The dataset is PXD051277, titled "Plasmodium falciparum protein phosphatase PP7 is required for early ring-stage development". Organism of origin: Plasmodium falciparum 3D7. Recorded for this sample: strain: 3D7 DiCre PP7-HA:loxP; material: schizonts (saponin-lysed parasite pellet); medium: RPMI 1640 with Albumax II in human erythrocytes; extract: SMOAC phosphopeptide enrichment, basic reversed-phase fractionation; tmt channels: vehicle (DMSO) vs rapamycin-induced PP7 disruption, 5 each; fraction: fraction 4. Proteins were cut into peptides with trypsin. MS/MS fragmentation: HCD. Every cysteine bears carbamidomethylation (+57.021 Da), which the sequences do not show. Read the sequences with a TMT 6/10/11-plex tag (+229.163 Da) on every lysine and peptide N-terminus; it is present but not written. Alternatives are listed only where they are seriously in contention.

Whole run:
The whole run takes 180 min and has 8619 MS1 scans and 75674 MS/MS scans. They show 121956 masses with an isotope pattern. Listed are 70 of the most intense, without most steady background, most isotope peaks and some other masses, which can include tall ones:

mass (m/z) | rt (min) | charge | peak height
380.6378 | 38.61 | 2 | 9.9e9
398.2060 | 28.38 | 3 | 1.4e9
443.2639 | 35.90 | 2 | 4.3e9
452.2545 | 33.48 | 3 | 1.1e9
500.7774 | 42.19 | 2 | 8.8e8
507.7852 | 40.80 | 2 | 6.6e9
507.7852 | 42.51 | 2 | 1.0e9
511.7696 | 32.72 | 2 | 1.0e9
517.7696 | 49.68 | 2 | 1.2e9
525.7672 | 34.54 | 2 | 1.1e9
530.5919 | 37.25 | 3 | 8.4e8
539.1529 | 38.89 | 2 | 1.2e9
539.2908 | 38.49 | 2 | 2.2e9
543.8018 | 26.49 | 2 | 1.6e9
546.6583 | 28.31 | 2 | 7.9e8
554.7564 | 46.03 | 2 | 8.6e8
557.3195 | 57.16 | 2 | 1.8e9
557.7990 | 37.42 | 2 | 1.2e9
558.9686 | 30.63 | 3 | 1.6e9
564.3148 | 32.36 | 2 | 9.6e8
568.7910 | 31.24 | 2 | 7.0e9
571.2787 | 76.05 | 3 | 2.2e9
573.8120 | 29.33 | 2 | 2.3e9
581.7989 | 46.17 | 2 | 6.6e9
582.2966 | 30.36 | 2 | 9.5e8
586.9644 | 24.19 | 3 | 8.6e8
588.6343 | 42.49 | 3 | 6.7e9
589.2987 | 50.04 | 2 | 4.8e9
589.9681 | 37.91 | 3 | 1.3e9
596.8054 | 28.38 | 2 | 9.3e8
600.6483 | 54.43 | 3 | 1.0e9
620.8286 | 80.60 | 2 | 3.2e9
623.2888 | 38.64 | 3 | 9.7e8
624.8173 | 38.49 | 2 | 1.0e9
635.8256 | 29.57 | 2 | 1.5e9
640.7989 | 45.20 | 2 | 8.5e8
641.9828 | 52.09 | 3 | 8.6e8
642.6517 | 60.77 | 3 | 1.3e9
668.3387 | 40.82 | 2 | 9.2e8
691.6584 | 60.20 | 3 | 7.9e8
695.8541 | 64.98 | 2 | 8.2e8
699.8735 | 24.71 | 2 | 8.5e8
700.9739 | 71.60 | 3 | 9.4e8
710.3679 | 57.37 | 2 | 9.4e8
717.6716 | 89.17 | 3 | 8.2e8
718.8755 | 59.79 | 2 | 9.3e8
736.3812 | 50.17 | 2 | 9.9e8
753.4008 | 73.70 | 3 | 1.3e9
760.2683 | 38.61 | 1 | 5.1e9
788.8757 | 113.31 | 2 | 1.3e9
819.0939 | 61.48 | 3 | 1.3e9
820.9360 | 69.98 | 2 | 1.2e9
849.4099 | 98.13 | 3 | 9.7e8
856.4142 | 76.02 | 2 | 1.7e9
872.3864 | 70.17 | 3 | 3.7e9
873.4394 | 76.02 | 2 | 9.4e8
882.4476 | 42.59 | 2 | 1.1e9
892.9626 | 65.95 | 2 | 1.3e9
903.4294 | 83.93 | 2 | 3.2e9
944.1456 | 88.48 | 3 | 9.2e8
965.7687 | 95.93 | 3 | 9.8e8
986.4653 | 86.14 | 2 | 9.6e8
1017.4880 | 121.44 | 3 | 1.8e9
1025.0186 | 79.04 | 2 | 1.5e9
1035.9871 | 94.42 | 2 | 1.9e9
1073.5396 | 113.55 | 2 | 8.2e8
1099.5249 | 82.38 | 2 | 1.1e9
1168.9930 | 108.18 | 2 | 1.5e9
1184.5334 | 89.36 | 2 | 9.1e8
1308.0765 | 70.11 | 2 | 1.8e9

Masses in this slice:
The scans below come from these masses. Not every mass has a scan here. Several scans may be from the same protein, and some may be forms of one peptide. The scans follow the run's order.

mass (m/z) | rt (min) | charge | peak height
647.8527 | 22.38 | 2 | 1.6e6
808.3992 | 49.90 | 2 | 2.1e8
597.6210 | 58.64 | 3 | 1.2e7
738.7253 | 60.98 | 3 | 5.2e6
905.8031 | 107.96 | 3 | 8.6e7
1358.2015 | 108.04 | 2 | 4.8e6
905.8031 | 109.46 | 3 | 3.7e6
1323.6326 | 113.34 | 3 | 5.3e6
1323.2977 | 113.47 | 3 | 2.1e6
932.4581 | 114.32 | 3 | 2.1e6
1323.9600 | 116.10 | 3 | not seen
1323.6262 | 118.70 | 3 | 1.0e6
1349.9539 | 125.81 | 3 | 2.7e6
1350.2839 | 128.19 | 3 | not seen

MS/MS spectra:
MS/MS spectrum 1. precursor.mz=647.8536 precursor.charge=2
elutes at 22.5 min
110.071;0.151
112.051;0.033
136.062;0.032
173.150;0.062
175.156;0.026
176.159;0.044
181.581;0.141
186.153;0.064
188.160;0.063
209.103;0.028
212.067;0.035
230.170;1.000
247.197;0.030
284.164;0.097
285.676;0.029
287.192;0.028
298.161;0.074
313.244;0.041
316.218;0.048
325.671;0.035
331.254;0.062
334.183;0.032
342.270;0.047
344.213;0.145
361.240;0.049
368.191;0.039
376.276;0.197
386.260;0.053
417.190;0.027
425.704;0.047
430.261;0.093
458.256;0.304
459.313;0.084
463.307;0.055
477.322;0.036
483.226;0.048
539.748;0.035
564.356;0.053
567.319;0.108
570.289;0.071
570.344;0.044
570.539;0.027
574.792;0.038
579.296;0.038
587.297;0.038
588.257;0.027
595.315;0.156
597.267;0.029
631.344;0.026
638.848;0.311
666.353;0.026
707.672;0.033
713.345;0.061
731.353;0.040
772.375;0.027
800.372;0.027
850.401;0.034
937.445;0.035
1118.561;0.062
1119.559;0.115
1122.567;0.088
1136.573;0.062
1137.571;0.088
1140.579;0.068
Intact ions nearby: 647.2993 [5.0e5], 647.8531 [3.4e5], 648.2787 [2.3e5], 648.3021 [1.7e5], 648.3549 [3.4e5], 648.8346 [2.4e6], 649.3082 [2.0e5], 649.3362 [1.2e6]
Best match: NESNGSTK, probability 40%
From: Uncharacterized protein (PF3D7_0817600, Q8IB11), if the peptide is right
Peaks accounted for:
110.071;0.151 (n/a)
112.051;0.033 (n/a)
136.062;0.032 (n/a)
173.150;0.062 (n/a)
175.156;0.026 (n/a)
176.159;0.044 (n/a)
181.581;0.141 (n/a)
186.153;0.064 (n/a)
188.160;0.063 (n/a)
209.103;0.028 (n/a)
212.067;0.035 (n/a)
230.170;1.000 (whole tag)
247.197;0.030 (n/a)
284.164;0.097 (n/a)
285.676;0.029 (n/a)
287.192;0.028 (n/a)
298.161;0.074 (n/a)
313.244;0.041 (n/a)
316.218;0.048 (a1)
325.671;0.035 (n/a)
331.254;0.062 (n/a)
334.183;0.032 (n/a)
342.270;0.047 (n/a)
344.213;0.145 (b1)
361.240;0.049 (n/a)
368.191;0.039 (n/a)
376.276;0.197 (y1)
386.260;0.053 (n/a)
417.190;0.027 (n/a)
425.704;0.047 (n/a)
430.261;0.093 (n/a)
458.256;0.304 (n/a)
459.313;0.084 (y2-H2O)
463.307;0.055 (n/a)
477.322;0.036 (y2)
483.226;0.048 (n/a)
539.748;0.035 (n/a)
564.356;0.053 (y3)
567.319;0.108 (n/a)
570.289;0.071 (n/a)
570.344;0.044 (n/a)
570.539;0.027 (n/a)
574.792;0.038 (n/a)
579.296;0.038 (n/a)
587.297;0.038 (n/a)
588.257;0.027 (n/a)
595.315;0.156 (n/a)
597.267;0.029 (n/a)
631.344;0.026 (n/a)
638.848;0.311 (prec-H2O^2)
666.353;0.026 (n/a)
707.672;0.033 (n/a)
713.345;0.061 (b5-H2O)
731.353;0.040 (b5)
772.375;0.027 (n/a)
800.372;0.027 (b6-H2O)
850.401;0.034 (n/a)
937.445;0.035 (n/a)
1118.561;0.062 (n/a)
1119.559;0.115 (n/a)
1122.567;0.088 (n/a)
1136.573;0.062 (n/a)
1137.571;0.088 (n/a)
1140.579;0.068 (n/a)

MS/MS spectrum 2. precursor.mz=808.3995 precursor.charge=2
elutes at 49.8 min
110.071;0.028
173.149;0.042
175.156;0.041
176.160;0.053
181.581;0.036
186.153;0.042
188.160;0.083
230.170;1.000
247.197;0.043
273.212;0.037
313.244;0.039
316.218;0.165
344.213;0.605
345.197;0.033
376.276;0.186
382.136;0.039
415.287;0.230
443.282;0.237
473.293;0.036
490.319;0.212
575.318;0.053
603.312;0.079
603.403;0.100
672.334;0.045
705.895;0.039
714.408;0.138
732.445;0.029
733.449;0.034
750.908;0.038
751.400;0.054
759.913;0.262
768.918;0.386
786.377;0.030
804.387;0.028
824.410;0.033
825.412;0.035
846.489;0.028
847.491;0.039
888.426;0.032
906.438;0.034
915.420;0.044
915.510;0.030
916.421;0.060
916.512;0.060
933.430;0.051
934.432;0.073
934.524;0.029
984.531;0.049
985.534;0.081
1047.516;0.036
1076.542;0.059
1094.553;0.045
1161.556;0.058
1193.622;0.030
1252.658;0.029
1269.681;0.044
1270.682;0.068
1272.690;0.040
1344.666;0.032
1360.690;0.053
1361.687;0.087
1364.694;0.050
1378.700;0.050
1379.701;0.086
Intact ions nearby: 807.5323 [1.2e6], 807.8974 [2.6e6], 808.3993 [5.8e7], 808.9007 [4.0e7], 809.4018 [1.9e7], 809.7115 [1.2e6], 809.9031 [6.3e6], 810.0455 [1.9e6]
Best match: NVCS(ph)NEINK, probability 99%
From: Uncharacterized protein (PF3D7_0817600, Q8IB11)
Peaks accounted for:
110.071;0.028 (n/a)
173.149;0.042 (n/a)
175.156;0.041 (n/a)
176.160;0.053 (n/a)
181.581;0.036 (n/a)
186.153;0.042 (n/a)
188.160;0.083 (n/a)
230.170;1.000 (whole tag)
247.197;0.043 (n/a)
273.212;0.037 (n/a)
313.244;0.039 (n/a)
316.218;0.165 (a1)
344.213;0.605 (b1)
345.197;0.033 (n/a)
376.276;0.186 (y1)
382.136;0.039 (n/a)
415.287;0.230 (a2)
443.282;0.237 (b2)
473.293;0.036 (y2-NH3)
490.319;0.212 (y2)
575.318;0.053 (a3)
603.312;0.079 (b3)
603.403;0.100 (y3)
672.334;0.045 (b4-H3PO4)
705.895;0.039 (n/a)
714.408;0.138 (n/a)
732.445;0.029 (y4)
733.449;0.034 (n/a)
750.908;0.038 (n/a)
751.400;0.054 (n/a)
759.913;0.262 (n/a)
768.918;0.386 (n/a)
786.377;0.030 (b5-H3PO4)
804.387;0.028 (n/a)
824.410;0.033 (n/a)
825.412;0.035 (n/a)
846.489;0.028 (y5)
847.491;0.039 (n/a)
888.426;0.032 (n/a)
906.438;0.034 (n/a)
915.420;0.044 (b6-H3PO4)
915.510;0.030 (y6-H3PO4)
916.421;0.060 (n/a)
916.512;0.060 (n/a)
933.430;0.051 (n/a)
934.432;0.073 (n/a)
934.524;0.029 (n/a)
984.531;0.049 (n/a)
985.534;0.081 (n/a)
1047.516;0.036 (n/a)
1076.542;0.059 (n/a)
1094.553;0.045 (n/a)
1161.556;0.058 (n/a)
1193.622;0.030 (n/a)
1252.658;0.029 (n/a)
1269.681;0.044 (n/a)
1270.682;0.068 (n/a)
1272.690;0.040 (n/a)
1344.666;0.032 (n/a)
1360.690;0.053 (n/a)
1361.687;0.087 (n/a)
1364.694;0.050 (n/a)
1378.700;0.050 (n/a)
1379.701;0.086 (n/a)

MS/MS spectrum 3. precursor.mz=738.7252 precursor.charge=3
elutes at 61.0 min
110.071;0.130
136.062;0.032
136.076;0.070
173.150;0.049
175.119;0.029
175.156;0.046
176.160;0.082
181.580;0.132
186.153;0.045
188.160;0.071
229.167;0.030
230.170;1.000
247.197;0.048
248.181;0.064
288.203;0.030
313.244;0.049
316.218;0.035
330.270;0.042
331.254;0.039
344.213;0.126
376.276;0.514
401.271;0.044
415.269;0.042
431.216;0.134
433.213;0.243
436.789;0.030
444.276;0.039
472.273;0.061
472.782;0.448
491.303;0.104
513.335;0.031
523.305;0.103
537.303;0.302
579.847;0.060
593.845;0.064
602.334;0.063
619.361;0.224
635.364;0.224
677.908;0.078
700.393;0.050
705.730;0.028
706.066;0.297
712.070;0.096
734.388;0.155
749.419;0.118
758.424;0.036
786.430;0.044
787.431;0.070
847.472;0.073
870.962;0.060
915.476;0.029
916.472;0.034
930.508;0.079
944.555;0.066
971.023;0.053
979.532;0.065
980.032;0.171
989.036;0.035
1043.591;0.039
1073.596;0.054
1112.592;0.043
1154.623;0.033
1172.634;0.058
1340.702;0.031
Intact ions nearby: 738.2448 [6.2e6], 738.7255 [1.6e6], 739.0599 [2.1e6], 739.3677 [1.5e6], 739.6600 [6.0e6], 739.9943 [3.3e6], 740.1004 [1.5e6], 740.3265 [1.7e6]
Best match: NQKDEIT(ph)IDQDK, probability 99%
From: Uncharacterized protein (PF3D7_0817600, Q8IB11)
Peaks accounted for:
110.071;0.130 (n/a)
136.062;0.032 (n/a)
136.076;0.070 (n/a)
173.150;0.049 (n/a)
175.119;0.029 (n/a)
175.156;0.046 (n/a)
176.160;0.082 (n/a)
181.580;0.132 (n/a)
186.153;0.045 (n/a)
188.160;0.071 (n/a)
229.167;0.030 (n/a)
230.170;1.000 (whole tag)
247.197;0.048 (n/a)
248.181;0.064 (n/a)
288.203;0.030 (n/a)
313.244;0.049 (n/a)
316.218;0.035 (a1)
330.270;0.042 (n/a)
331.254;0.039 (n/a)
344.213;0.126 (b1)
376.276;0.514 (y1)
401.271;0.044 (n/a)
415.269;0.042 (b3^2)
431.216;0.134 (n/a)
433.213;0.243 (n/a)
436.789;0.030 (n/a)
444.276;0.039 (a2)
472.273;0.061 (b2)
472.782;0.448 (b4^2)
491.303;0.104 (y2)
513.335;0.031 (n/a)
523.305;0.103 (n/a)
537.303;0.302 (b5^2)
579.847;0.060 (n/a)
593.845;0.064 (b6^2)
602.334;0.063 (y3-NH3)
619.361;0.224 (y3)
635.364;0.224 (b7-H3PO4^2)
677.908;0.078 (n/a)
700.393;0.050 (n/a)
705.730;0.028 (n/a)
706.066;0.297 (prec-H3PO4^3)
712.070;0.096 (n/a)
734.388;0.155 (y4)
749.419;0.118 (b9-H3PO4^2)
758.424;0.036 (n/a)
786.430;0.044 (n/a)
787.431;0.070 (n/a)
847.472;0.073 (y5)
870.962;0.060 (b11-H3PO4^2)
915.476;0.029 (n/a)
916.472;0.034 (n/a)
930.508;0.079 (y6-H3PO4)
944.555;0.066 (b4)
971.023;0.053 (n/a)
979.532;0.065 (n/a)
980.032;0.171 (n/a)
989.036;0.035 (n/a)
1043.591;0.039 (y7-H3PO4)
1073.596;0.054 (b5)
1112.592;0.043 (n/a)
1154.623;0.033 (n/a)
1172.634;0.058 (y8-H3PO4)
1340.702;0.031 (n/a)

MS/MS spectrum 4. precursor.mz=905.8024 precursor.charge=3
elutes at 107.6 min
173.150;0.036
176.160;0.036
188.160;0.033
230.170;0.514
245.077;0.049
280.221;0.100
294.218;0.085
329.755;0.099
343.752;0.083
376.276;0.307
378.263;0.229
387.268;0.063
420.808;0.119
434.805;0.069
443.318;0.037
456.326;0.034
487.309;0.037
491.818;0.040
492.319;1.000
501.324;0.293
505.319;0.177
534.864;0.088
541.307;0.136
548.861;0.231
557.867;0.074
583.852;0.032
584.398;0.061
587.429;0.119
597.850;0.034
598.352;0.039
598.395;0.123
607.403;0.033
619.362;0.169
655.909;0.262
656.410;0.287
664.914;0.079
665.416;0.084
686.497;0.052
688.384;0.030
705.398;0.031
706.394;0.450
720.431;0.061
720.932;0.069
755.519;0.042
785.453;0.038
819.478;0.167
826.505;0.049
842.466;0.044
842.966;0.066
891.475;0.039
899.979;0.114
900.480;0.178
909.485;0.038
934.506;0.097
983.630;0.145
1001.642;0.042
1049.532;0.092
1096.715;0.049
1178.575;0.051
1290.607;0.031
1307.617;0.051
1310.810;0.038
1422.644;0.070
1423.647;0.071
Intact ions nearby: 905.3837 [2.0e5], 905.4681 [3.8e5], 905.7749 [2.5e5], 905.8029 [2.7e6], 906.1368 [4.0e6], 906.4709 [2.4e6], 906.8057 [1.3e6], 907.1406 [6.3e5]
Best match: KVS(ph)IDLVDEEDDISNEK, probability 99%
From: Uncharacterized protein (PF3D7_0817600, Q8IB11)
Peaks accounted for:
173.150;0.036 (n/a)
176.160;0.036 (n/a)
188.160;0.033 (n/a)
230.170;0.514 (whole tag)
245.077;0.049 (internal-DE)
280.221;0.100 (n/a)
294.218;0.085 (b1^2)
329.755;0.099 (n/a)
343.752;0.083 (b2^2)
376.276;0.307 (y1)
378.263;0.229 (b3-H3PO4^2)
387.268;0.063 (n/a)
420.808;0.119 (n/a)
434.805;0.069 (b4-H3PO4^2)
443.318;0.037 (n/a)
456.326;0.034 (n/a)
487.309;0.037 (y2-H2O)
491.818;0.040 (n/a)
492.319;1.000 (b5-H3PO4^2)
501.324;0.293 (n/a)
505.319;0.177 (y2)
534.864;0.088 (n/a)
541.307;0.136 (b5^2)
548.861;0.231 (b6-H3PO4^2)
557.867;0.074 (n/a)
583.852;0.032 (n/a)
584.398;0.061 (n/a)
587.429;0.119 (b1)
597.850;0.034 (b6^2)
598.352;0.039 (b6^2 13C)
598.395;0.123 (b7-H3PO4^2)
607.403;0.033 (n/a)
619.362;0.169 (y3)
655.909;0.262 (b8-H3PO4^2)
656.410;0.287 (b8-H3PO4^2 13C)
664.914;0.079 (n/a)
665.416;0.084 (n/a)
686.497;0.052 (b2)
688.384;0.030 (y4-H2O)
705.398;0.031 (n/a)
706.394;0.450 (y4)
720.431;0.061 (b9-H3PO4^2)
720.932;0.069 (b9-H3PO4^2 13C)
755.519;0.042 (b3-H3PO4)
785.453;0.038 (n/a)
819.478;0.167 (y5)
826.505;0.049 (n/a)
842.466;0.044 (b11-H3PO4^2)
842.966;0.066 (b11-H3PO4^2 13C)
891.475;0.039 (n/a)
899.979;0.114 (b12-H3PO4^2)
900.480;0.178 (b12-H3PO4^2 13C)
909.485;0.038 (n/a)
934.506;0.097 (y6)
983.630;0.145 (b5-H3PO4)
1001.642;0.042 (n/a)
1049.532;0.092 (y7)
1096.715;0.049 (b6-H3PO4)
1178.575;0.051 (y8)
1290.607;0.031 (n/a)
1307.617;0.051 (y9)
1310.810;0.038 (b8-H3PO4)
1422.644;0.070 (y10)
1423.647;0.071 (y10 13C)

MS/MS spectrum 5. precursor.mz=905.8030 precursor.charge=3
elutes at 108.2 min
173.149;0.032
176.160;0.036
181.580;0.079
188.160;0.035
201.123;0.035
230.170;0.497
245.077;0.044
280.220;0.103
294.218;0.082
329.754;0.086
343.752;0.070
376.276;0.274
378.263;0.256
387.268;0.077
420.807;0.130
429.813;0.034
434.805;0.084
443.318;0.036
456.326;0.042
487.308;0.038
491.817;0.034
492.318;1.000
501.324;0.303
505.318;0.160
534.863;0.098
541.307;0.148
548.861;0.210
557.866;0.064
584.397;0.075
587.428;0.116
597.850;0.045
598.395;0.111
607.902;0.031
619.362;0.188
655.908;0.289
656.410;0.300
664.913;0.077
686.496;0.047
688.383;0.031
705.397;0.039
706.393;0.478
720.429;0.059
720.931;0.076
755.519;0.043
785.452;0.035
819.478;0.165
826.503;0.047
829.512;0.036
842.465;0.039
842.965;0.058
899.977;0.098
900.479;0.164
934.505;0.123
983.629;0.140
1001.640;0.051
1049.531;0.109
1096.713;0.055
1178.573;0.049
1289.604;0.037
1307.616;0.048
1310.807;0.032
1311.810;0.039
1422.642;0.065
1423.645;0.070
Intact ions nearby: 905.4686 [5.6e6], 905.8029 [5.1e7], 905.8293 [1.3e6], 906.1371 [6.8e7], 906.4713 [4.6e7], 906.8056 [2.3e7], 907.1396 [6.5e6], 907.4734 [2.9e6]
Same precursor as scan 4. Shared peaks include scan 4's y3, y4, y5, y6, y7, y8, y9 and y10.
Best match: KVS(ph)IDLVDEEDDISNEK, probability 99%
From: Uncharacterized protein (PF3D7_0817600, Q8IB11)
Peaks accounted for:
173.149;0.032 (n/a)
176.160;0.036 (n/a)
181.580;0.079 (n/a)
188.160;0.035 (n/a)
201.123;0.035 (internal-IS)
230.170;0.497 (whole tag)
245.077;0.044 (internal-DE)
280.220;0.103 (n/a)
294.218;0.082 (b1^2)
329.754;0.086 (n/a)
343.752;0.070 (b2^2)
376.276;0.274 (y1)
378.263;0.256 (b3-H3PO4^2)
387.268;0.077 (n/a)
420.807;0.130 (n/a)
429.813;0.034 (n/a)
434.805;0.084 (b4-H3PO4^2)
443.318;0.036 (n/a)
456.326;0.042 (n/a)
487.308;0.038 (y2-H2O)
491.817;0.034 (n/a)
492.318;1.000 (b5-H3PO4^2)
501.324;0.303 (n/a)
505.318;0.160 (y2)
534.863;0.098 (n/a)
541.307;0.148 (b5^2)
548.861;0.210 (b6-H3PO4^2)
557.866;0.064 (n/a)
584.397;0.075 (n/a)
587.428;0.116 (b1)
597.850;0.045 (b6^2)
598.395;0.111 (b7-H3PO4^2)
607.902;0.031 (n/a)
619.362;0.188 (y3)
655.908;0.289 (b8-H3PO4^2)
656.410;0.300 (b8-H3PO4^2 13C)
664.913;0.077 (n/a)
686.496;0.047 (b2)
688.383;0.031 (y4-H2O)
705.397;0.039 (n/a)
706.393;0.478 (y4)
720.429;0.059 (b9-H3PO4^2)
720.931;0.076 (b9-H3PO4^2 13C)
755.519;0.043 (b3-H3PO4)
785.452;0.035 (n/a)
819.478;0.165 (y5)
826.503;0.047 (n/a)
829.512;0.036 (n/a)
842.465;0.039 (b11-H3PO4^2)
842.965;0.058 (b11-H3PO4^2 13C)
899.977;0.098 (b12-H3PO4^2)
900.479;0.164 (b12-H3PO4^2 13C)
934.505;0.123 (y6)
983.629;0.140 (b5-H3PO4)
1001.640;0.051 (n/a)
1049.531;0.109 (y7)
1096.713;0.055 (b6-H3PO4)
1178.573;0.049 (y8)
1289.604;0.037 (y9-H2O)
1307.616;0.048 (y9)
1310.807;0.032 (b8-H3PO4)
1311.810;0.039 (b8-H3PO4 13C)
1422.642;0.065 (y10)
1423.645;0.070 (y10 13C)

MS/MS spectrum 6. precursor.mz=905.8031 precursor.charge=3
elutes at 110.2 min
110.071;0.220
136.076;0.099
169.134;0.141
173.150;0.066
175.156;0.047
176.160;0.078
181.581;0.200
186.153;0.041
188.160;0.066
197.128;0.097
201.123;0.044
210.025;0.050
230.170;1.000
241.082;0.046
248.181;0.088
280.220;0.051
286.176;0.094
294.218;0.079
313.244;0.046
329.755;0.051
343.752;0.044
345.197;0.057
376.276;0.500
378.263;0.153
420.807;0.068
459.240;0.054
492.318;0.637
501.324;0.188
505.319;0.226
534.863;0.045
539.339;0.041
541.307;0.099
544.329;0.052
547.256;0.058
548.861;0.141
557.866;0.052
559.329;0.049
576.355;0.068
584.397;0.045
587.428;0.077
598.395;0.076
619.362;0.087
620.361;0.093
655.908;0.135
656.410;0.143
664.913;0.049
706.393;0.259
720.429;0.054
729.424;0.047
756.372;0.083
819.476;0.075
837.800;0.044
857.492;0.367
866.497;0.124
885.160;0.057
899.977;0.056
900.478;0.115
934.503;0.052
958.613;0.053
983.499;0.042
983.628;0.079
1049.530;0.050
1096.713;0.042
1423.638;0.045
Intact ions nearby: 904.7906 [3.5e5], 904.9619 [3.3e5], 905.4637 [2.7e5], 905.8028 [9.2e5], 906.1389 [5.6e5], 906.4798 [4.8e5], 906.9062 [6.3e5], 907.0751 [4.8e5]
Same precursor as scan 5, but 2 min later. Shared peaks include that scan's b5^2, y1, y2, y3, y4, y5, y6 and y7.
Best match: KVS(ph)IDLVDEEDDISNEK, probability 99%
From: Uncharacterized protein (PF3D7_0817600, Q8IB11)
Peaks accounted for:
110.071;0.220 (n/a)
136.076;0.099 (n/a)
169.134;0.141 (n/a)
173.150;0.066 (n/a)
175.156;0.047 (n/a)
176.160;0.078 (n/a)
181.581;0.200 (n/a)
186.153;0.041 (n/a)
188.160;0.066 (n/a)
197.128;0.097 (n/a)
201.123;0.044 (n/a)
210.025;0.050 (n/a)
230.170;1.000 (whole tag)
241.082;0.046 (n/a)
248.181;0.088 (n/a)
280.220;0.051 (n/a)
286.176;0.094 (n/a)
294.218;0.079 (b1^2)
313.244;0.046 (n/a)
329.755;0.051 (n/a)
343.752;0.044 (b2^2)
345.197;0.057 (n/a)
376.276;0.500 (y1)
378.263;0.153 (b3-H3PO4^2)
420.807;0.068 (n/a)
459.240;0.054 (y6-NH3^2)
492.318;0.637 (b5-H3PO4^2)
501.324;0.188 (n/a)
505.319;0.226 (y2)
534.863;0.045 (n/a)
539.339;0.041 (n/a)
541.307;0.099 (b5^2)
544.329;0.052 (n/a)
547.256;0.058 (n/a)
548.861;0.141 (b6-H3PO4^2)
557.866;0.052 (n/a)
559.329;0.049 (n/a)
576.355;0.068 (n/a)
584.397;0.045 (n/a)
587.428;0.077 (b1)
598.395;0.076 (b7-H3PO4^2)
619.362;0.087 (y3)
620.361;0.093 (n/a)
655.908;0.135 (b8-H3PO4^2)
656.410;0.143 (b8-H3PO4^2 13C)
664.913;0.049 (n/a)
706.393;0.259 (y4)
720.429;0.054 (b9-H3PO4^2)
729.424;0.047 (n/a)
756.372;0.083 (n/a)
819.476;0.075 (y5)
837.800;0.044 (n/a)
857.492;0.367 (n/a)
866.497;0.124 (n/a)
885.160;0.057 (n/a)
899.977;0.056 (b12-H3PO4^2)
900.478;0.115 (b12-H3PO4^2 13C)
934.503;0.052 (y6)
958.613;0.053 (n/a)
983.499;0.042 (n/a)
983.628;0.079 (b5-H3PO4)
1049.530;0.050 (y7)
1096.713;0.042 (b6-H3PO4)
1423.638;0.045 (n/a)

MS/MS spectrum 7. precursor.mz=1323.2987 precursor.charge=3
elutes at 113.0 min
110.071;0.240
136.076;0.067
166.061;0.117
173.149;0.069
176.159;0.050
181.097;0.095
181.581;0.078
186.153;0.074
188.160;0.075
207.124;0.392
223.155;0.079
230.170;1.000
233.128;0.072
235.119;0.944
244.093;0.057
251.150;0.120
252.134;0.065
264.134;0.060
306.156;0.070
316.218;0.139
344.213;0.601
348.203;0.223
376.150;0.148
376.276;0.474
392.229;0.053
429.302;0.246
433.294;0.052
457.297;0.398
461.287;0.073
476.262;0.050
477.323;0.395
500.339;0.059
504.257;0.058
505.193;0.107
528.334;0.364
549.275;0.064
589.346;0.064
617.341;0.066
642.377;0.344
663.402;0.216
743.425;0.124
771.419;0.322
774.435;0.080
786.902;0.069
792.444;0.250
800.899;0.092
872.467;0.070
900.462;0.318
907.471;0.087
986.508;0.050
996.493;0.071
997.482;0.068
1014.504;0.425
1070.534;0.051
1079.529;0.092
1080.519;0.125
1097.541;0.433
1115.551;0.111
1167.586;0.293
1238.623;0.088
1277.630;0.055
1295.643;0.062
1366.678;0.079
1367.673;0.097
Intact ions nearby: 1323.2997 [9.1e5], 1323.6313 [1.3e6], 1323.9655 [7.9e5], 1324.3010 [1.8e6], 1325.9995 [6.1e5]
Best match: NLANEENT(ph)PTAPHLIENQYAAEAPYDEWTK, probability 55%; or NLANEENTPT(ph)APHLIENQYAAEAPYDEWTK, probability 40%
The fragments leave the site open.
From: Small ribosomal subunit protein uS2 (RPS2, Q8IJD4)
Peaks accounted for (best match):
110.071;0.240 (immonium H)
136.076;0.067 (immonium Y)
166.061;0.117 (n/a)
173.149;0.069 (n/a)
176.159;0.050 (n/a)
181.097;0.095 (n/a)
181.581;0.078 (n/a)
186.153;0.074 (n/a)
188.160;0.075 (n/a)
207.124;0.392 (internal-PH-CO)
223.155;0.079 (internal-HL-CO)
230.170;1.000 (whole tag)
233.128;0.072 (n/a)
235.119;0.944 (internal-PH)
244.093;0.057 (internal-NE)
251.150;0.120 (internal-HL)
252.134;0.065 (n/a)
264.134;0.060 (n/a)
306.156;0.070 (internal-APH)
316.218;0.139 (a1)
344.213;0.601 (b1)
348.203;0.223 (internal-PHL)
376.150;0.148 (internal-PYD)
376.276;0.474 (y1)
392.229;0.053 (n/a)
429.302;0.246 (a2)
433.294;0.052 (n/a)
457.297;0.398 (b2)
461.287;0.073 (internal-PHLI)
476.262;0.050 (n/a)
477.323;0.395 (y2)
500.339;0.059 (a3)
504.257;0.058 (internal-PTAPH)
505.193;0.107 (internal-PYDE)
528.334;0.364 (b3)
549.275;0.064 (n/a)
589.346;0.064 (n/a)
617.341;0.066 (internal-PTAPHL)
642.377;0.344 (b4)
663.402;0.216 (y3)
743.425;0.124 (a5)
771.419;0.322 (b5)
774.435;0.080 (y4-H2O)
786.902;0.069 (n/a)
792.444;0.250 (y4)
800.899;0.092 (b13-H3PO4^2)
872.467;0.070 (a6)
900.462;0.318 (b6)
907.471;0.087 (y5)
986.508;0.050 (a7)
996.493;0.071 (b7-H2O)
997.482;0.068 (b7-NH3)
1014.504;0.425 (b7)
1070.534;0.051 (y6)
1079.529;0.092 (n/a)
1080.519;0.125 (n/a)
1097.541;0.433 (b8-H3PO4)
1115.551;0.111 (n/a)
1167.586;0.293 (y7)
1238.623;0.088 (y8)
1277.630;0.055 (n/a)
1295.643;0.062 (b10-H3PO4)
1366.678;0.079 (b11-H3PO4)
1367.673;0.097 (y9)

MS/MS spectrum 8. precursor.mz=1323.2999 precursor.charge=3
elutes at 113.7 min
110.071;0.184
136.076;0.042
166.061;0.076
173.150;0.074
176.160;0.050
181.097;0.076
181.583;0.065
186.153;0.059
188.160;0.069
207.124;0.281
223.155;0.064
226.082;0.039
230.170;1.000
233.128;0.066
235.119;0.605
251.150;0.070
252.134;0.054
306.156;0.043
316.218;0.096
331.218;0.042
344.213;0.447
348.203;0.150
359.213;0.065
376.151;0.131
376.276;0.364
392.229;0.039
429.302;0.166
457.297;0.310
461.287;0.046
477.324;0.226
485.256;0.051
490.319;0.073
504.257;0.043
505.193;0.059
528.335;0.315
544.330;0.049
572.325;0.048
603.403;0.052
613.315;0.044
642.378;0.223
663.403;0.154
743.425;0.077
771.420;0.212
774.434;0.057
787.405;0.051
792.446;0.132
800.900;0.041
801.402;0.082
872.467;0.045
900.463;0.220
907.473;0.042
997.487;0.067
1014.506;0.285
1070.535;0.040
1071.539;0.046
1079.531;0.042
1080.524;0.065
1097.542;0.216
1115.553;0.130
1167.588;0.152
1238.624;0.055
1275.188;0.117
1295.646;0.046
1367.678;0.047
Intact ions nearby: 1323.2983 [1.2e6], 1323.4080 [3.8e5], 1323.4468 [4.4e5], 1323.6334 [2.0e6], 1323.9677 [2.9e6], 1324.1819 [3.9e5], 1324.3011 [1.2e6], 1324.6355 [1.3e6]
Best match: NLANEENTPT(ph)APHLIENQYAAEAPYDEWTK, probability 80%; or NLANEENT(ph)PTAPHLIENQYAAEAPYDEWTK, probability 15%
The fragments leave the site open.
From: Small ribosomal subunit protein uS2 (RPS2, Q8IJD4)
Peaks accounted for (best match):
110.071;0.184 (immonium H)
136.076;0.042 (immonium Y)
166.061;0.076 (n/a)
173.150;0.074 (n/a)
176.160;0.050 (n/a)
181.097;0.076 (n/a)
181.583;0.065 (n/a)
186.153;0.059 (n/a)
188.160;0.069 (n/a)
207.124;0.281 (internal-PH-CO)
223.155;0.064 (internal-HL-CO)
226.082;0.039 (n/a)
230.170;1.000 (whole tag)
233.128;0.066 (n/a)
235.119;0.605 (internal-PH)
251.150;0.070 (internal-HL)
252.134;0.054 (n/a)
306.156;0.043 (internal-APH)
316.218;0.096 (a1)
331.218;0.042 (n/a)
344.213;0.447 (b1)
348.203;0.150 (internal-PHL)
359.213;0.065 (n/a)
376.151;0.131 (internal-PYD)
376.276;0.364 (y1)
392.229;0.039 (n/a)
429.302;0.166 (a2)
457.297;0.310 (b2)
461.287;0.046 (internal-PHLI)
477.324;0.226 (y2)
485.256;0.051 (n/a)
490.319;0.073 (n/a)
504.257;0.043 (n/a)
505.193;0.059 (internal-PYDE)
528.335;0.315 (b3)
544.330;0.049 (n/a)
572.325;0.048 (n/a)
603.403;0.052 (n/a)
613.315;0.044 (n/a)
642.378;0.223 (b4)
663.403;0.154 (y3)
743.425;0.077 (a5)
771.420;0.212 (b5)
774.434;0.057 (y4-H2O)
787.405;0.051 (n/a)
792.446;0.132 (y4)
800.900;0.041 (b13-H3PO4^2)
801.402;0.082 (n/a)
872.467;0.045 (a6)
900.463;0.220 (b6)
907.473;0.042 (y5)
997.487;0.067 (b7-NH3)
1014.506;0.285 (b7)
1070.535;0.040 (y6)
1071.539;0.046 (y6 13C)
1079.531;0.042 (n/a)
1080.524;0.065 (n/a)
1097.542;0.216 (b8-H2O)
1115.553;0.130 (b8)
1167.588;0.152 (y7)
1238.624;0.055 (y8)
1275.188;0.117 (n/a)
1295.646;0.046 (b10-H3PO4)
1367.678;0.047 (y9)

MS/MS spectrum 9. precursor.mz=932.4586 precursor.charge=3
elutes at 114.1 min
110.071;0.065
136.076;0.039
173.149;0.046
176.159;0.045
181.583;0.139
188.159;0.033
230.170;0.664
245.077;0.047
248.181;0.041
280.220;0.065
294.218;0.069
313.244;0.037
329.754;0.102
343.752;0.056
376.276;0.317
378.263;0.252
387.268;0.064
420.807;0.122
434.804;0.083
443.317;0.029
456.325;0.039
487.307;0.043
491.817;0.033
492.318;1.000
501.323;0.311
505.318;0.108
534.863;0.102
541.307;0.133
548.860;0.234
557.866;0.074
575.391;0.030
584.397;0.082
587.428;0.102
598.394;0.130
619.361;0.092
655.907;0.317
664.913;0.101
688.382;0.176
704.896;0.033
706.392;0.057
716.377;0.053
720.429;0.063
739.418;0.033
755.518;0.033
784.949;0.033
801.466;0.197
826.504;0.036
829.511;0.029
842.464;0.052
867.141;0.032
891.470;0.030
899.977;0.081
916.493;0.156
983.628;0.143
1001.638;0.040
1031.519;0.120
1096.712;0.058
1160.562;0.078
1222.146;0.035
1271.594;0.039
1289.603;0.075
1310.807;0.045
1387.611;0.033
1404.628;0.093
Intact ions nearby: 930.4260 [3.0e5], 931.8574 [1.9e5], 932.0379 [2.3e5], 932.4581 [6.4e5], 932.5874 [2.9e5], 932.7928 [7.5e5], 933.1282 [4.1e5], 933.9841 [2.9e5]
Compared with scan 6, this peptide measures about 79.97 Da heavier. Recurring here: that scan's b1, b1^2, b2^2, b5^2, y1, y2 and y3.
Best match: KVS(ph)IDLVDEEDDIS(ph)NEK, probability 99%
From: Uncharacterized protein (PF3D7_0817600, Q8IB11)
Peaks accounted for:
110.071;0.065 (n/a)
136.076;0.039 (n/a)
173.149;0.046 (n/a)
176.159;0.045 (n/a)
181.583;0.139 (n/a)
188.159;0.033 (n/a)
230.170;0.664 (whole tag)
245.077;0.047 (internal-DE)
248.181;0.041 (n/a)
280.220;0.065 (n/a)
294.218;0.069 (b1^2)
313.244;0.037 (n/a)
329.754;0.102 (n/a)
343.752;0.056 (b2^2)
376.276;0.317 (y1)
378.263;0.252 (b3-H3PO4^2)
387.268;0.064 (n/a)
420.807;0.122 (n/a)
434.804;0.083 (b4-H3PO4^2)
443.317;0.029 (n/a)
456.325;0.039 (n/a)
487.307;0.043 (y2-H2O)
491.817;0.033 (n/a)
492.318;1.000 (b5-H3PO4^2)
501.323;0.311 (n/a)
505.318;0.108 (y2)
534.863;0.102 (n/a)
541.307;0.133 (b5^2)
548.860;0.234 (b6-H3PO4^2)
557.866;0.074 (n/a)
575.391;0.030 (n/a)
584.397;0.082 (n/a)
587.428;0.102 (b1)
598.394;0.130 (b7-H3PO4^2)
619.361;0.092 (y3)
655.907;0.317 (b8-H3PO4^2)
664.913;0.101 (n/a)
688.382;0.176 (y4-H3PO4)
704.896;0.033 (b8^2)
706.392;0.057 (n/a)
716.377;0.053 (n/a)
720.429;0.063 (b9-H3PO4^2)
739.418;0.033 (n/a)
755.518;0.033 (b3-H3PO4)
784.949;0.033 (b10-H3PO4^2)
801.466;0.197 (y5-H3PO4)
826.504;0.036 (n/a)
829.511;0.029 (n/a)
842.464;0.052 (b11-H3PO4^2)
867.141;0.032 (n/a)
891.470;0.030 (n/a)
899.977;0.081 (b12-H3PO4^2)
916.493;0.156 (y6-H3PO4)
983.628;0.143 (b5-H3PO4)
1001.638;0.040 (n/a)
1031.519;0.120 (y7-H3PO4)
1096.712;0.058 (b6-H3PO4)
1160.562;0.078 (y8-H3PO4)
1222.146;0.035 (n/a)
1271.594;0.039 (n/a)
1289.603;0.075 (y9-H3PO4)
1310.807;0.045 (b8-H3PO4)
1387.611;0.033 (n/a)
1404.628;0.093 (y10-H3PO4)

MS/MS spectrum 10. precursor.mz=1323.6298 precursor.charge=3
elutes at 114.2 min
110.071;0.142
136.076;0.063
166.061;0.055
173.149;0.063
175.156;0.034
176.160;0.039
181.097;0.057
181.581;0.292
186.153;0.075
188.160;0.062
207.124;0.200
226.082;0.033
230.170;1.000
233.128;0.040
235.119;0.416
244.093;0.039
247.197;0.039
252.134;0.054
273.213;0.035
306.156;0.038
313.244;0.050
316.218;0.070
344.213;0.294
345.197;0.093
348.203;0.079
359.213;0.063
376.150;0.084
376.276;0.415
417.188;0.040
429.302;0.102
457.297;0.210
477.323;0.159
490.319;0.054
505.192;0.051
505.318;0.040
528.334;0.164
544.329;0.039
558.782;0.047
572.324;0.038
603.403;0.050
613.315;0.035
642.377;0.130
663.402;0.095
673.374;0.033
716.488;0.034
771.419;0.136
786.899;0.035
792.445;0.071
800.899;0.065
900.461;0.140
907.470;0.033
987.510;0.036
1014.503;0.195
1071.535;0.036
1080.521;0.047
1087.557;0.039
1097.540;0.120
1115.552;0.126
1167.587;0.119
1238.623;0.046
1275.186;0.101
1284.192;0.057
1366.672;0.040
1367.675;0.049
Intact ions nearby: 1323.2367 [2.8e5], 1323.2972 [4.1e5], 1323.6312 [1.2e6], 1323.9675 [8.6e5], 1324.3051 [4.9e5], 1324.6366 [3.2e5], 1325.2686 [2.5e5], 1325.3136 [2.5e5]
Best match: NLANEENTPT(ph)APHLIENQYAAEAPYDEWTK isolated at M+1, probability 75%; or NLANEENTPTAPHLIENQY(ph)AAEAPYDEWTK isolated at M+1, probability 15%; or NLANEENT(ph)PTAPHLIENQYAAEAPYDEWTK isolated at M+1, probability 5%
The fragments leave the site open.
From: Small ribosomal subunit protein uS2 (RPS2, Q8IJD4)
Peaks accounted for (best match):
110.071;0.142 (immonium H)
136.076;0.063 (immonium Y)
166.061;0.055 (n/a)
173.149;0.063 (n/a)
175.156;0.034 (n/a)
176.160;0.039 (n/a)
181.097;0.057 (n/a)
181.581;0.292 (n/a)
186.153;0.075 (n/a)
188.160;0.062 (n/a)
207.124;0.200 (internal-PH-CO)
226.082;0.033 (internal-NE-H2O)
230.170;1.000 (whole tag)
233.128;0.040 (n/a)
235.119;0.416 (internal-PH)
244.093;0.039 (internal-NE)
247.197;0.039 (n/a)
252.134;0.054 (n/a)
273.213;0.035 (n/a)
306.156;0.038 (internal-APH)
313.244;0.050 (n/a)
316.218;0.070 (a1)
344.213;0.294 (b1)
345.197;0.093 (n/a)
348.203;0.079 (internal-PHL)
359.213;0.063 (n/a)
376.150;0.084 (internal-PYD)
376.276;0.415 (y1)
417.188;0.040 (n/a)
429.302;0.102 (a2)
457.297;0.210 (b2)
477.323;0.159 (y2)
490.319;0.054 (n/a)
505.192;0.051 (internal-PYDE)
505.318;0.040 (n/a)
528.334;0.164 (b3)
544.329;0.039 (n/a)
558.782;0.047 (n/a)
572.324;0.038 (n/a)
603.403;0.050 (n/a)
613.315;0.035 (n/a)
642.377;0.130 (b4)
663.402;0.095 (y3)
673.374;0.033 (n/a)
716.488;0.034 (n/a)
771.419;0.136 (b5)
786.899;0.035 (n/a)
792.445;0.071 (y4)
800.899;0.065 (b13-H3PO4^2)
900.461;0.140 (b6)
907.470;0.033 (y5)
987.510;0.036 (n/a)
1014.503;0.195 (b7)
1071.535;0.036 (n/a)
1080.521;0.047 (n/a)
1087.557;0.039 (a8)
1097.540;0.120 (b8-H2O)
1115.552;0.126 (b8)
1167.587;0.119 (y7)
1238.623;0.046 (y8)
1275.186;0.101 (n/a)
1284.192;0.057 (n/a)
1366.672;0.040 (b11-H3PO4)
1367.675;0.049 (y9)

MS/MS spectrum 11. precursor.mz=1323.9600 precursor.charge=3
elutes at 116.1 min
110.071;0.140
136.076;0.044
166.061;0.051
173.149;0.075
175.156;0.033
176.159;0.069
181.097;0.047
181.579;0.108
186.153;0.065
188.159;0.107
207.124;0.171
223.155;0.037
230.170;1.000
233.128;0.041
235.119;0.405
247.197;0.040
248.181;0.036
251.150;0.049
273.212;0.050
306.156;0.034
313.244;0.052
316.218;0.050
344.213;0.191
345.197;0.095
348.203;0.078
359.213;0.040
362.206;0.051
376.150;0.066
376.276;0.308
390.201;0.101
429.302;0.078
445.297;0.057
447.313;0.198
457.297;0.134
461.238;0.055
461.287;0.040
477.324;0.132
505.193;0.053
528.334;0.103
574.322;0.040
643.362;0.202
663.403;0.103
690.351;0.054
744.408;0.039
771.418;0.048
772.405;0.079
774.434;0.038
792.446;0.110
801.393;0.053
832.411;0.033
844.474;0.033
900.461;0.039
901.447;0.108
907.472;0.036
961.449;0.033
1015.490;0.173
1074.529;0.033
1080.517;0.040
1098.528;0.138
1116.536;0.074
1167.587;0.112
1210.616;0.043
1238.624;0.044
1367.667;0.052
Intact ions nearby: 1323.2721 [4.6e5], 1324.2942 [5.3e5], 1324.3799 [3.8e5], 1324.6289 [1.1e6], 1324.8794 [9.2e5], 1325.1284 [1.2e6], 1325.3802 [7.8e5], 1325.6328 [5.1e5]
Best match: NLAN(deam)EENT(ph)PTAPHLIENQYAAEAPYDEWTK isolated at M+1, probability 90%
From: Small ribosomal subunit protein uS2 (RPS2, Q8IJD4)
Peaks accounted for:
110.071;0.140 (immonium H)
136.076;0.044 (immonium Y)
166.061;0.051 (n/a)
173.149;0.075 (n/a)
175.156;0.033 (n/a)
176.159;0.069 (n/a)
181.097;0.047 (n/a)
181.579;0.108 (n/a)
186.153;0.065 (n/a)
188.159;0.107 (n/a)
207.124;0.171 (n/a)
223.155;0.037 (n/a)
230.170;1.000 (whole tag)
233.128;0.041 (n/a)
235.119;0.405 (n/a)
247.197;0.040 (n/a)
248.181;0.036 (n/a)
251.150;0.049 (n/a)
273.212;0.050 (n/a)
306.156;0.034 (internal-APH)
313.244;0.052 (n/a)
316.218;0.050 (a1)
344.213;0.191 (b1)
345.197;0.095 (n/a)
348.203;0.078 (internal-PHL)
359.213;0.040 (n/a)
362.206;0.051 (n/a)
376.150;0.066 (internal-PYD)
376.276;0.308 (y1)
390.201;0.101 (n/a)
429.302;0.078 (a2)
445.297;0.057 (n/a)
447.313;0.198 (n/a)
457.297;0.134 (b2)
461.238;0.055 (n/a)
461.287;0.040 (internal-PHLI)
477.324;0.132 (y2)
505.193;0.053 (internal-PYDE)
528.334;0.103 (b3)
574.322;0.040 (n/a)
643.362;0.202 (b4)
663.403;0.103 (y3)
690.351;0.054 (n/a)
744.408;0.039 (a5)
771.418;0.048 (n/a)
772.405;0.079 (b5)
774.434;0.038 (y4-H2O)
792.446;0.110 (y4)
801.393;0.053 (b13-H3PO4^2)
832.411;0.033 (n/a)
844.474;0.033 (n/a)
900.461;0.039 (n/a)
901.447;0.108 (b6)
907.472;0.036 (y5)
961.449;0.033 (n/a)
1015.490;0.173 (b7)
1074.529;0.033 (n/a)
1080.517;0.040 (n/a)
1098.528;0.138 (b8-H3PO4)
1116.536;0.074 (n/a)
1167.587;0.112 (y7)
1210.616;0.043 (n/a)
1238.624;0.044 (y8)
1367.667;0.052 (y9)

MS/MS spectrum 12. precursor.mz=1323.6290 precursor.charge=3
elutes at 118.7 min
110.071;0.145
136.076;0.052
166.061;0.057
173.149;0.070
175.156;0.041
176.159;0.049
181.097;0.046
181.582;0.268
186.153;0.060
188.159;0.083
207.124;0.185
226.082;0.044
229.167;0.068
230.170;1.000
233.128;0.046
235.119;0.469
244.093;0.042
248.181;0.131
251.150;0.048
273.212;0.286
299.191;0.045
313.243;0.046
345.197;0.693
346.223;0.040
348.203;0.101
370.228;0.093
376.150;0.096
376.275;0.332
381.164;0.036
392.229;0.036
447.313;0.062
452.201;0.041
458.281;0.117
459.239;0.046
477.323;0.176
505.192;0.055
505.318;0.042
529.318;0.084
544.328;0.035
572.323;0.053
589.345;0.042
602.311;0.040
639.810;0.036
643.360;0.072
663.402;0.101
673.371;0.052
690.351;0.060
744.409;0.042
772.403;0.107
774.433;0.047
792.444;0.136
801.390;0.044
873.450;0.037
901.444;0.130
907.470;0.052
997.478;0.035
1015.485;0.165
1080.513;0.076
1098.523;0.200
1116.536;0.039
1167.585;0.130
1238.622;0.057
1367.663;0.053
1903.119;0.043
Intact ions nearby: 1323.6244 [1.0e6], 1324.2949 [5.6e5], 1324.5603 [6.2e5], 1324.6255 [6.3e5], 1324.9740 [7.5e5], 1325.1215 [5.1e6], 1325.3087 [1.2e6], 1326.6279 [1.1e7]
Best match: N(deam)LANEENT(ph)PTAPHLIENQYAAEAPYDEWTK, probability 90%
From: Small ribosomal subunit protein uS2 (RPS2, Q8IJD4)
Peaks accounted for:
110.071;0.145 (immonium H)
136.076;0.052 (immonium Y)
166.061;0.057 (n/a)
173.149;0.070 (n/a)
175.156;0.041 (n/a)
176.159;0.049 (n/a)
181.097;0.046 (n/a)
181.582;0.268 (n/a)
186.153;0.060 (n/a)
188.159;0.083 (n/a)
207.124;0.185 (internal-PH-CO)
226.082;0.044 (internal-NE-H2O)
229.167;0.068 (n/a)
230.170;1.000 (whole tag)
233.128;0.046 (n/a)
235.119;0.469 (internal-PH)
244.093;0.042 (internal-NE)
248.181;0.131 (n/a)
251.150;0.048 (internal-HL)
273.212;0.286 (n/a)
299.191;0.045 (n/a)
313.243;0.046 (n/a)
345.197;0.693 (b1)
346.223;0.040 (n/a)
348.203;0.101 (internal-PHL)
370.228;0.093 (n/a)
376.150;0.096 (internal-PYD)
376.275;0.332 (y1)
381.164;0.036 (n/a)
392.229;0.036 (n/a)
447.313;0.062 (n/a)
452.201;0.041 (n/a)
458.281;0.117 (b2)
459.239;0.046 (n/a)
477.323;0.176 (y2)
505.192;0.055 (internal-PYDE)
505.318;0.042 (n/a)
529.318;0.084 (b3)
544.328;0.035 (n/a)
572.323;0.053 (n/a)
589.345;0.042 (n/a)
602.311;0.040 (n/a)
639.810;0.036 (n/a)
643.360;0.072 (b4)
663.402;0.101 (y3)
673.371;0.052 (n/a)
690.351;0.060 (n/a)
744.409;0.042 (a5)
772.403;0.107 (b5)
774.433;0.047 (y4-H2O)
792.444;0.136 (y4)
801.390;0.044 (b13-H3PO4^2)
873.450;0.037 (a6)
901.444;0.130 (b6)
907.470;0.052 (y5)
997.478;0.035 (b7-H2O)
1015.485;0.165 (b7)
1080.513;0.076 (n/a)
1098.523;0.200 (b8-H3PO4)
1116.536;0.039 (n/a)
1167.585;0.130 (y7)
1238.622;0.057 (y8)
1367.663;0.053 (y9)
1903.119;0.043 (n/a)

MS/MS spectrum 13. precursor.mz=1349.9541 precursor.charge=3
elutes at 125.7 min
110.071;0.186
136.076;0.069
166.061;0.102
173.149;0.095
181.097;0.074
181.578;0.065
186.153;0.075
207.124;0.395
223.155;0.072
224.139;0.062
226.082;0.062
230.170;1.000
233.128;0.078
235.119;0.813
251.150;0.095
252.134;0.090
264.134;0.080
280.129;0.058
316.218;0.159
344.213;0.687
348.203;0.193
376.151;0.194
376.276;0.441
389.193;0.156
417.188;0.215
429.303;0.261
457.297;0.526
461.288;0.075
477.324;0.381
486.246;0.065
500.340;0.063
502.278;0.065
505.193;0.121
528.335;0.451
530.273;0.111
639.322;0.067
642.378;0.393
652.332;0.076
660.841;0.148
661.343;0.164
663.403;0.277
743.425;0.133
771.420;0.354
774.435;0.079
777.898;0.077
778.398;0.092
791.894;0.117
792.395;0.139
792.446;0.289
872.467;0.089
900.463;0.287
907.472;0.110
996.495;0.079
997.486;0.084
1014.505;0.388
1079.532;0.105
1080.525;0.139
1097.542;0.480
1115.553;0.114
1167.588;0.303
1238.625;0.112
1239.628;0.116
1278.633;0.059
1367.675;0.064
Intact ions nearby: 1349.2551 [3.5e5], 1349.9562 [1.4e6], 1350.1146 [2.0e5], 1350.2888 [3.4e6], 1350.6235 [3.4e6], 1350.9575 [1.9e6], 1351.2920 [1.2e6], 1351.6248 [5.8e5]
Best match: NLANEENTPT(ph)APHLIENQY(ph)AAEAPYDEWTK, probability 45%; or NLANEENT(ph)PT(ph)APHLIENQYAAEAPYDEWTK, probability 30%; or NLANEENT(ph)PTAPHLIENQY(ph)AAEAPYDEWTK, probability 25%
The fragments leave the site open.
From: Small ribosomal subunit protein uS2 (RPS2, Q8IJD4)
Peaks accounted for (best match):
110.071;0.186 (immonium H)
136.076;0.069 (immonium Y)
166.061;0.102 (n/a)
173.149;0.095 (n/a)
181.097;0.074 (n/a)
181.578;0.065 (n/a)
186.153;0.075 (n/a)
207.124;0.395 (internal-PH-CO)
223.155;0.072 (internal-HL-CO)
224.139;0.062 (n/a)
226.082;0.062 (n/a)
230.170;1.000 (whole tag)
233.128;0.078 (n/a)
235.119;0.813 (internal-PH)
251.150;0.095 (internal-HL)
252.134;0.090 (n/a)
264.134;0.080 (n/a)
280.129;0.058 (n/a)
316.218;0.159 (a1)
344.213;0.687 (b1)
348.203;0.193 (internal-PHL)
376.151;0.194 (internal-PYD)
376.276;0.441 (y1)
389.193;0.156 (n/a)
417.188;0.215 (n/a)
429.303;0.261 (a2)
457.297;0.526 (b2)
461.288;0.075 (internal-PHLI)
477.324;0.381 (y2)
486.246;0.065 (n/a)
500.340;0.063 (a3)
502.278;0.065 (n/a)
505.193;0.121 (internal-PYDE)
528.335;0.451 (b3)
530.273;0.111 (n/a)
639.322;0.067 (n/a)
642.378;0.393 (b4)
652.332;0.076 (n/a)
660.841;0.148 (n/a)
661.343;0.164 (n/a)
663.403;0.277 (y3)
743.425;0.133 (a5)
771.420;0.354 (b5)
774.435;0.079 (y4-H2O)
777.898;0.077 (n/a)
778.398;0.092 (n/a)
791.894;0.117 (n/a)
792.395;0.139 (n/a)
792.446;0.289 (y4)
872.467;0.089 (a6)
900.463;0.287 (b6)
907.472;0.110 (y5)
996.495;0.079 (b7-H2O)
997.486;0.084 (b7-NH3)
1014.505;0.388 (b7)
1079.532;0.105 (n/a)
1080.525;0.139 (n/a)
1097.542;0.480 (b8-H2O)
1115.553;0.114 (b8)
1167.588;0.303 (y7)
1238.625;0.112 (y8)
1239.628;0.116 (y8 13C)
1278.633;0.059 (n/a)
1367.675;0.064 (y9)

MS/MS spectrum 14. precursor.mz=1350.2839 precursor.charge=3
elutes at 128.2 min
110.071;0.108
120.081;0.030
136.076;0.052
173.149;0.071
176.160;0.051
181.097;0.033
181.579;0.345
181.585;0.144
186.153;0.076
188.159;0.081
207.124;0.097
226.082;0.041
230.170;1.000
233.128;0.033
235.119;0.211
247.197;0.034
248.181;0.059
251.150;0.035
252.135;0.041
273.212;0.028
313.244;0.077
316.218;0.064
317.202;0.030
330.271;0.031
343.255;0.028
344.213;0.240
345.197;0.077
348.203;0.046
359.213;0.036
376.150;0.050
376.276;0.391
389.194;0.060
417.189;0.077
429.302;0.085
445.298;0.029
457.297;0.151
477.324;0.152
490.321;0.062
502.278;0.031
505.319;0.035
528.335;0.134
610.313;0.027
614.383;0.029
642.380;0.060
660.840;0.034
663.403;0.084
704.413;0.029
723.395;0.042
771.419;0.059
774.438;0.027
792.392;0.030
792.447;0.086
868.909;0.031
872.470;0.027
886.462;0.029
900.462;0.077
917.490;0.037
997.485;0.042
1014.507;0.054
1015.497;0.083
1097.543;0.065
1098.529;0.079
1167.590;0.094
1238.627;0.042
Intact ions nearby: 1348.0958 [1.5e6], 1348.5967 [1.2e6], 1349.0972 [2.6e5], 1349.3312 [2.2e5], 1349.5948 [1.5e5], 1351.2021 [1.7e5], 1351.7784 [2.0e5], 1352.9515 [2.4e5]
Best match: NLANEENT(ph)PT(ph)APHLIENQYAAEAPYDEWTK isolated at M+1, probability 30%; or NLANEENT(ph)PTAPHLIENQY(ph)AAEAPYDEWTK isolated at M+1, probability 20%; or NLANEENTPT(ph)APHLIENQY(ph)AAEAPYDEWTK isolated at M+1, probability 15%; or NLANEENT(ph)PT(ph)APHLIEN(deam)QYAAEAPYDEWTK, probability 10%
From: Small ribosomal subunit protein uS2 (RPS2, Q8IJD4), if the peptide is right
Peaks accounted for (best match):
110.071;0.108 (immonium H)
120.081;0.030 (n/a)
136.076;0.052 (immonium Y)
173.149;0.071 (n/a)
176.160;0.051 (n/a)
181.097;0.033 (n/a)
181.579;0.345 (n/a)
181.585;0.144 (n/a)
186.153;0.076 (n/a)
188.159;0.081 (n/a)
207.124;0.097 (n/a)
226.082;0.041 (n/a)
230.170;1.000 (whole tag)
233.128;0.033 (n/a)
235.119;0.211 (n/a)
247.197;0.034 (n/a)
248.181;0.059 (n/a)
251.150;0.035 (n/a)
252.135;0.041 (n/a)
273.212;0.028 (n/a)
313.244;0.077 (n/a)
316.218;0.064 (a1)
317.202;0.030 (n/a)
330.271;0.031 (n/a)
343.255;0.028 (n/a)
344.213;0.240 (b1)
345.197;0.077 (n/a)
348.203;0.046 (internal-PHL)
359.213;0.036 (n/a)
376.150;0.050 (internal-PYD)
376.276;0.391 (y1)
389.194;0.060 (n/a)
417.189;0.077 (n/a)
429.302;0.085 (a2)
445.298;0.029 (n/a)
457.297;0.151 (b2)
477.324;0.152 (y2)
490.321;0.062 (n/a)
502.278;0.031 (n/a)
505.319;0.035 (n/a)
528.335;0.134 (b3)
610.313;0.027 (n/a)
614.383;0.029 (a4)
642.380;0.060 (b4)
660.840;0.034 (n/a)
663.403;0.084 (y3)
704.413;0.029 (n/a)
723.395;0.042 (n/a)
771.419;0.059 (b5)
774.438;0.027 (y4-H2O)
792.392;0.030 (n/a)
792.447;0.086 (y4)
868.909;0.031 (n/a)
872.470;0.027 (a6)
886.462;0.029 (n/a)
900.462;0.077 (b6)
917.490;0.037 (n/a)
997.485;0.042 (b7-NH3)
1014.507;0.054 (b7)
1015.497;0.083 (n/a)
1097.543;0.065 (b8-H3PO4)
1098.529;0.079 (n/a)
1167.590;0.094 (y7)
1238.627;0.042 (y8)

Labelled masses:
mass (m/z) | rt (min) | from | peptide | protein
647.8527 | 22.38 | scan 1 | NESNGSTK (only a guess) | Uncharacterized protein (Q8IB11), if the peptide is right
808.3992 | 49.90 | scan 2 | NVCS(ph)NEINK | Uncharacterized protein (Q8IB11)
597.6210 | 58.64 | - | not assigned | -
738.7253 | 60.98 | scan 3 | NQKDEIT(ph)IDQDK | Uncharacterized protein (Q8IB11)
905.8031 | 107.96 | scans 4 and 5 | KVS(ph)IDLVDEEDDISNEK | Uncharacterized protein (Q8IB11)
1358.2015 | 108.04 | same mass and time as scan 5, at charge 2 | KVS(ph)IDLVDEEDDISNEK | Uncharacterized protein (Q8IB11)
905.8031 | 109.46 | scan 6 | KVS(ph)IDLVDEEDDISNEK | Uncharacterized protein (Q8IB11)
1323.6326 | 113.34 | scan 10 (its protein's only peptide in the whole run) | NLANEENTPT(ph)APHLIENQYAAEAPYDEWTK isolated at M+1 (site uncertain) | RPS2 (rests on one peptide)
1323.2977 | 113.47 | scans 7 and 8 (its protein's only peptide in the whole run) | NLANEENTPT(ph)APHLIENQYAAEAPYDEWTK (site uncertain) | RPS2 (rests on one peptide)
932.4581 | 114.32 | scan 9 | KVS(ph)IDLVDEEDDIS(ph)NEK | Uncharacterized protein (Q8IB11)
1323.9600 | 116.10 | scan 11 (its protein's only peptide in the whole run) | NLAN(deam)EENT(ph)PTAPHLIENQYAAEAPYDEWTK isolated at M+1 | RPS2 (rests on one peptide)
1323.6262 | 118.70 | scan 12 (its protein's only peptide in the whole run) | N(deam)LANEENT(ph)PTAPHLIENQYAAEAPYDEWTK | RPS2 (rests on one peptide)
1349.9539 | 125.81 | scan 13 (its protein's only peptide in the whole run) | NLANEENTPT(ph)APHLIENQY(ph)AAEAPYDEWTK (site uncertain) | RPS2 (rests on one peptide)
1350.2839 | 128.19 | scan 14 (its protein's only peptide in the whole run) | NLANEENT(ph)PT(ph)APHLIENQYAAEAPYDEWTK isolated at M+1 (only a guess) | RPS2, if the peptide is right (rests on one peptide)

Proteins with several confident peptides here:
- Scans 2, 3, 4, 5, 6 and 9: 3 peptides of Uncharacterized protein (PF3D7_0817600, Q8IB11). These scans cover residues 178-194, 218-226 and 755-766 of its 962 residues. Scan 1 may belong here too.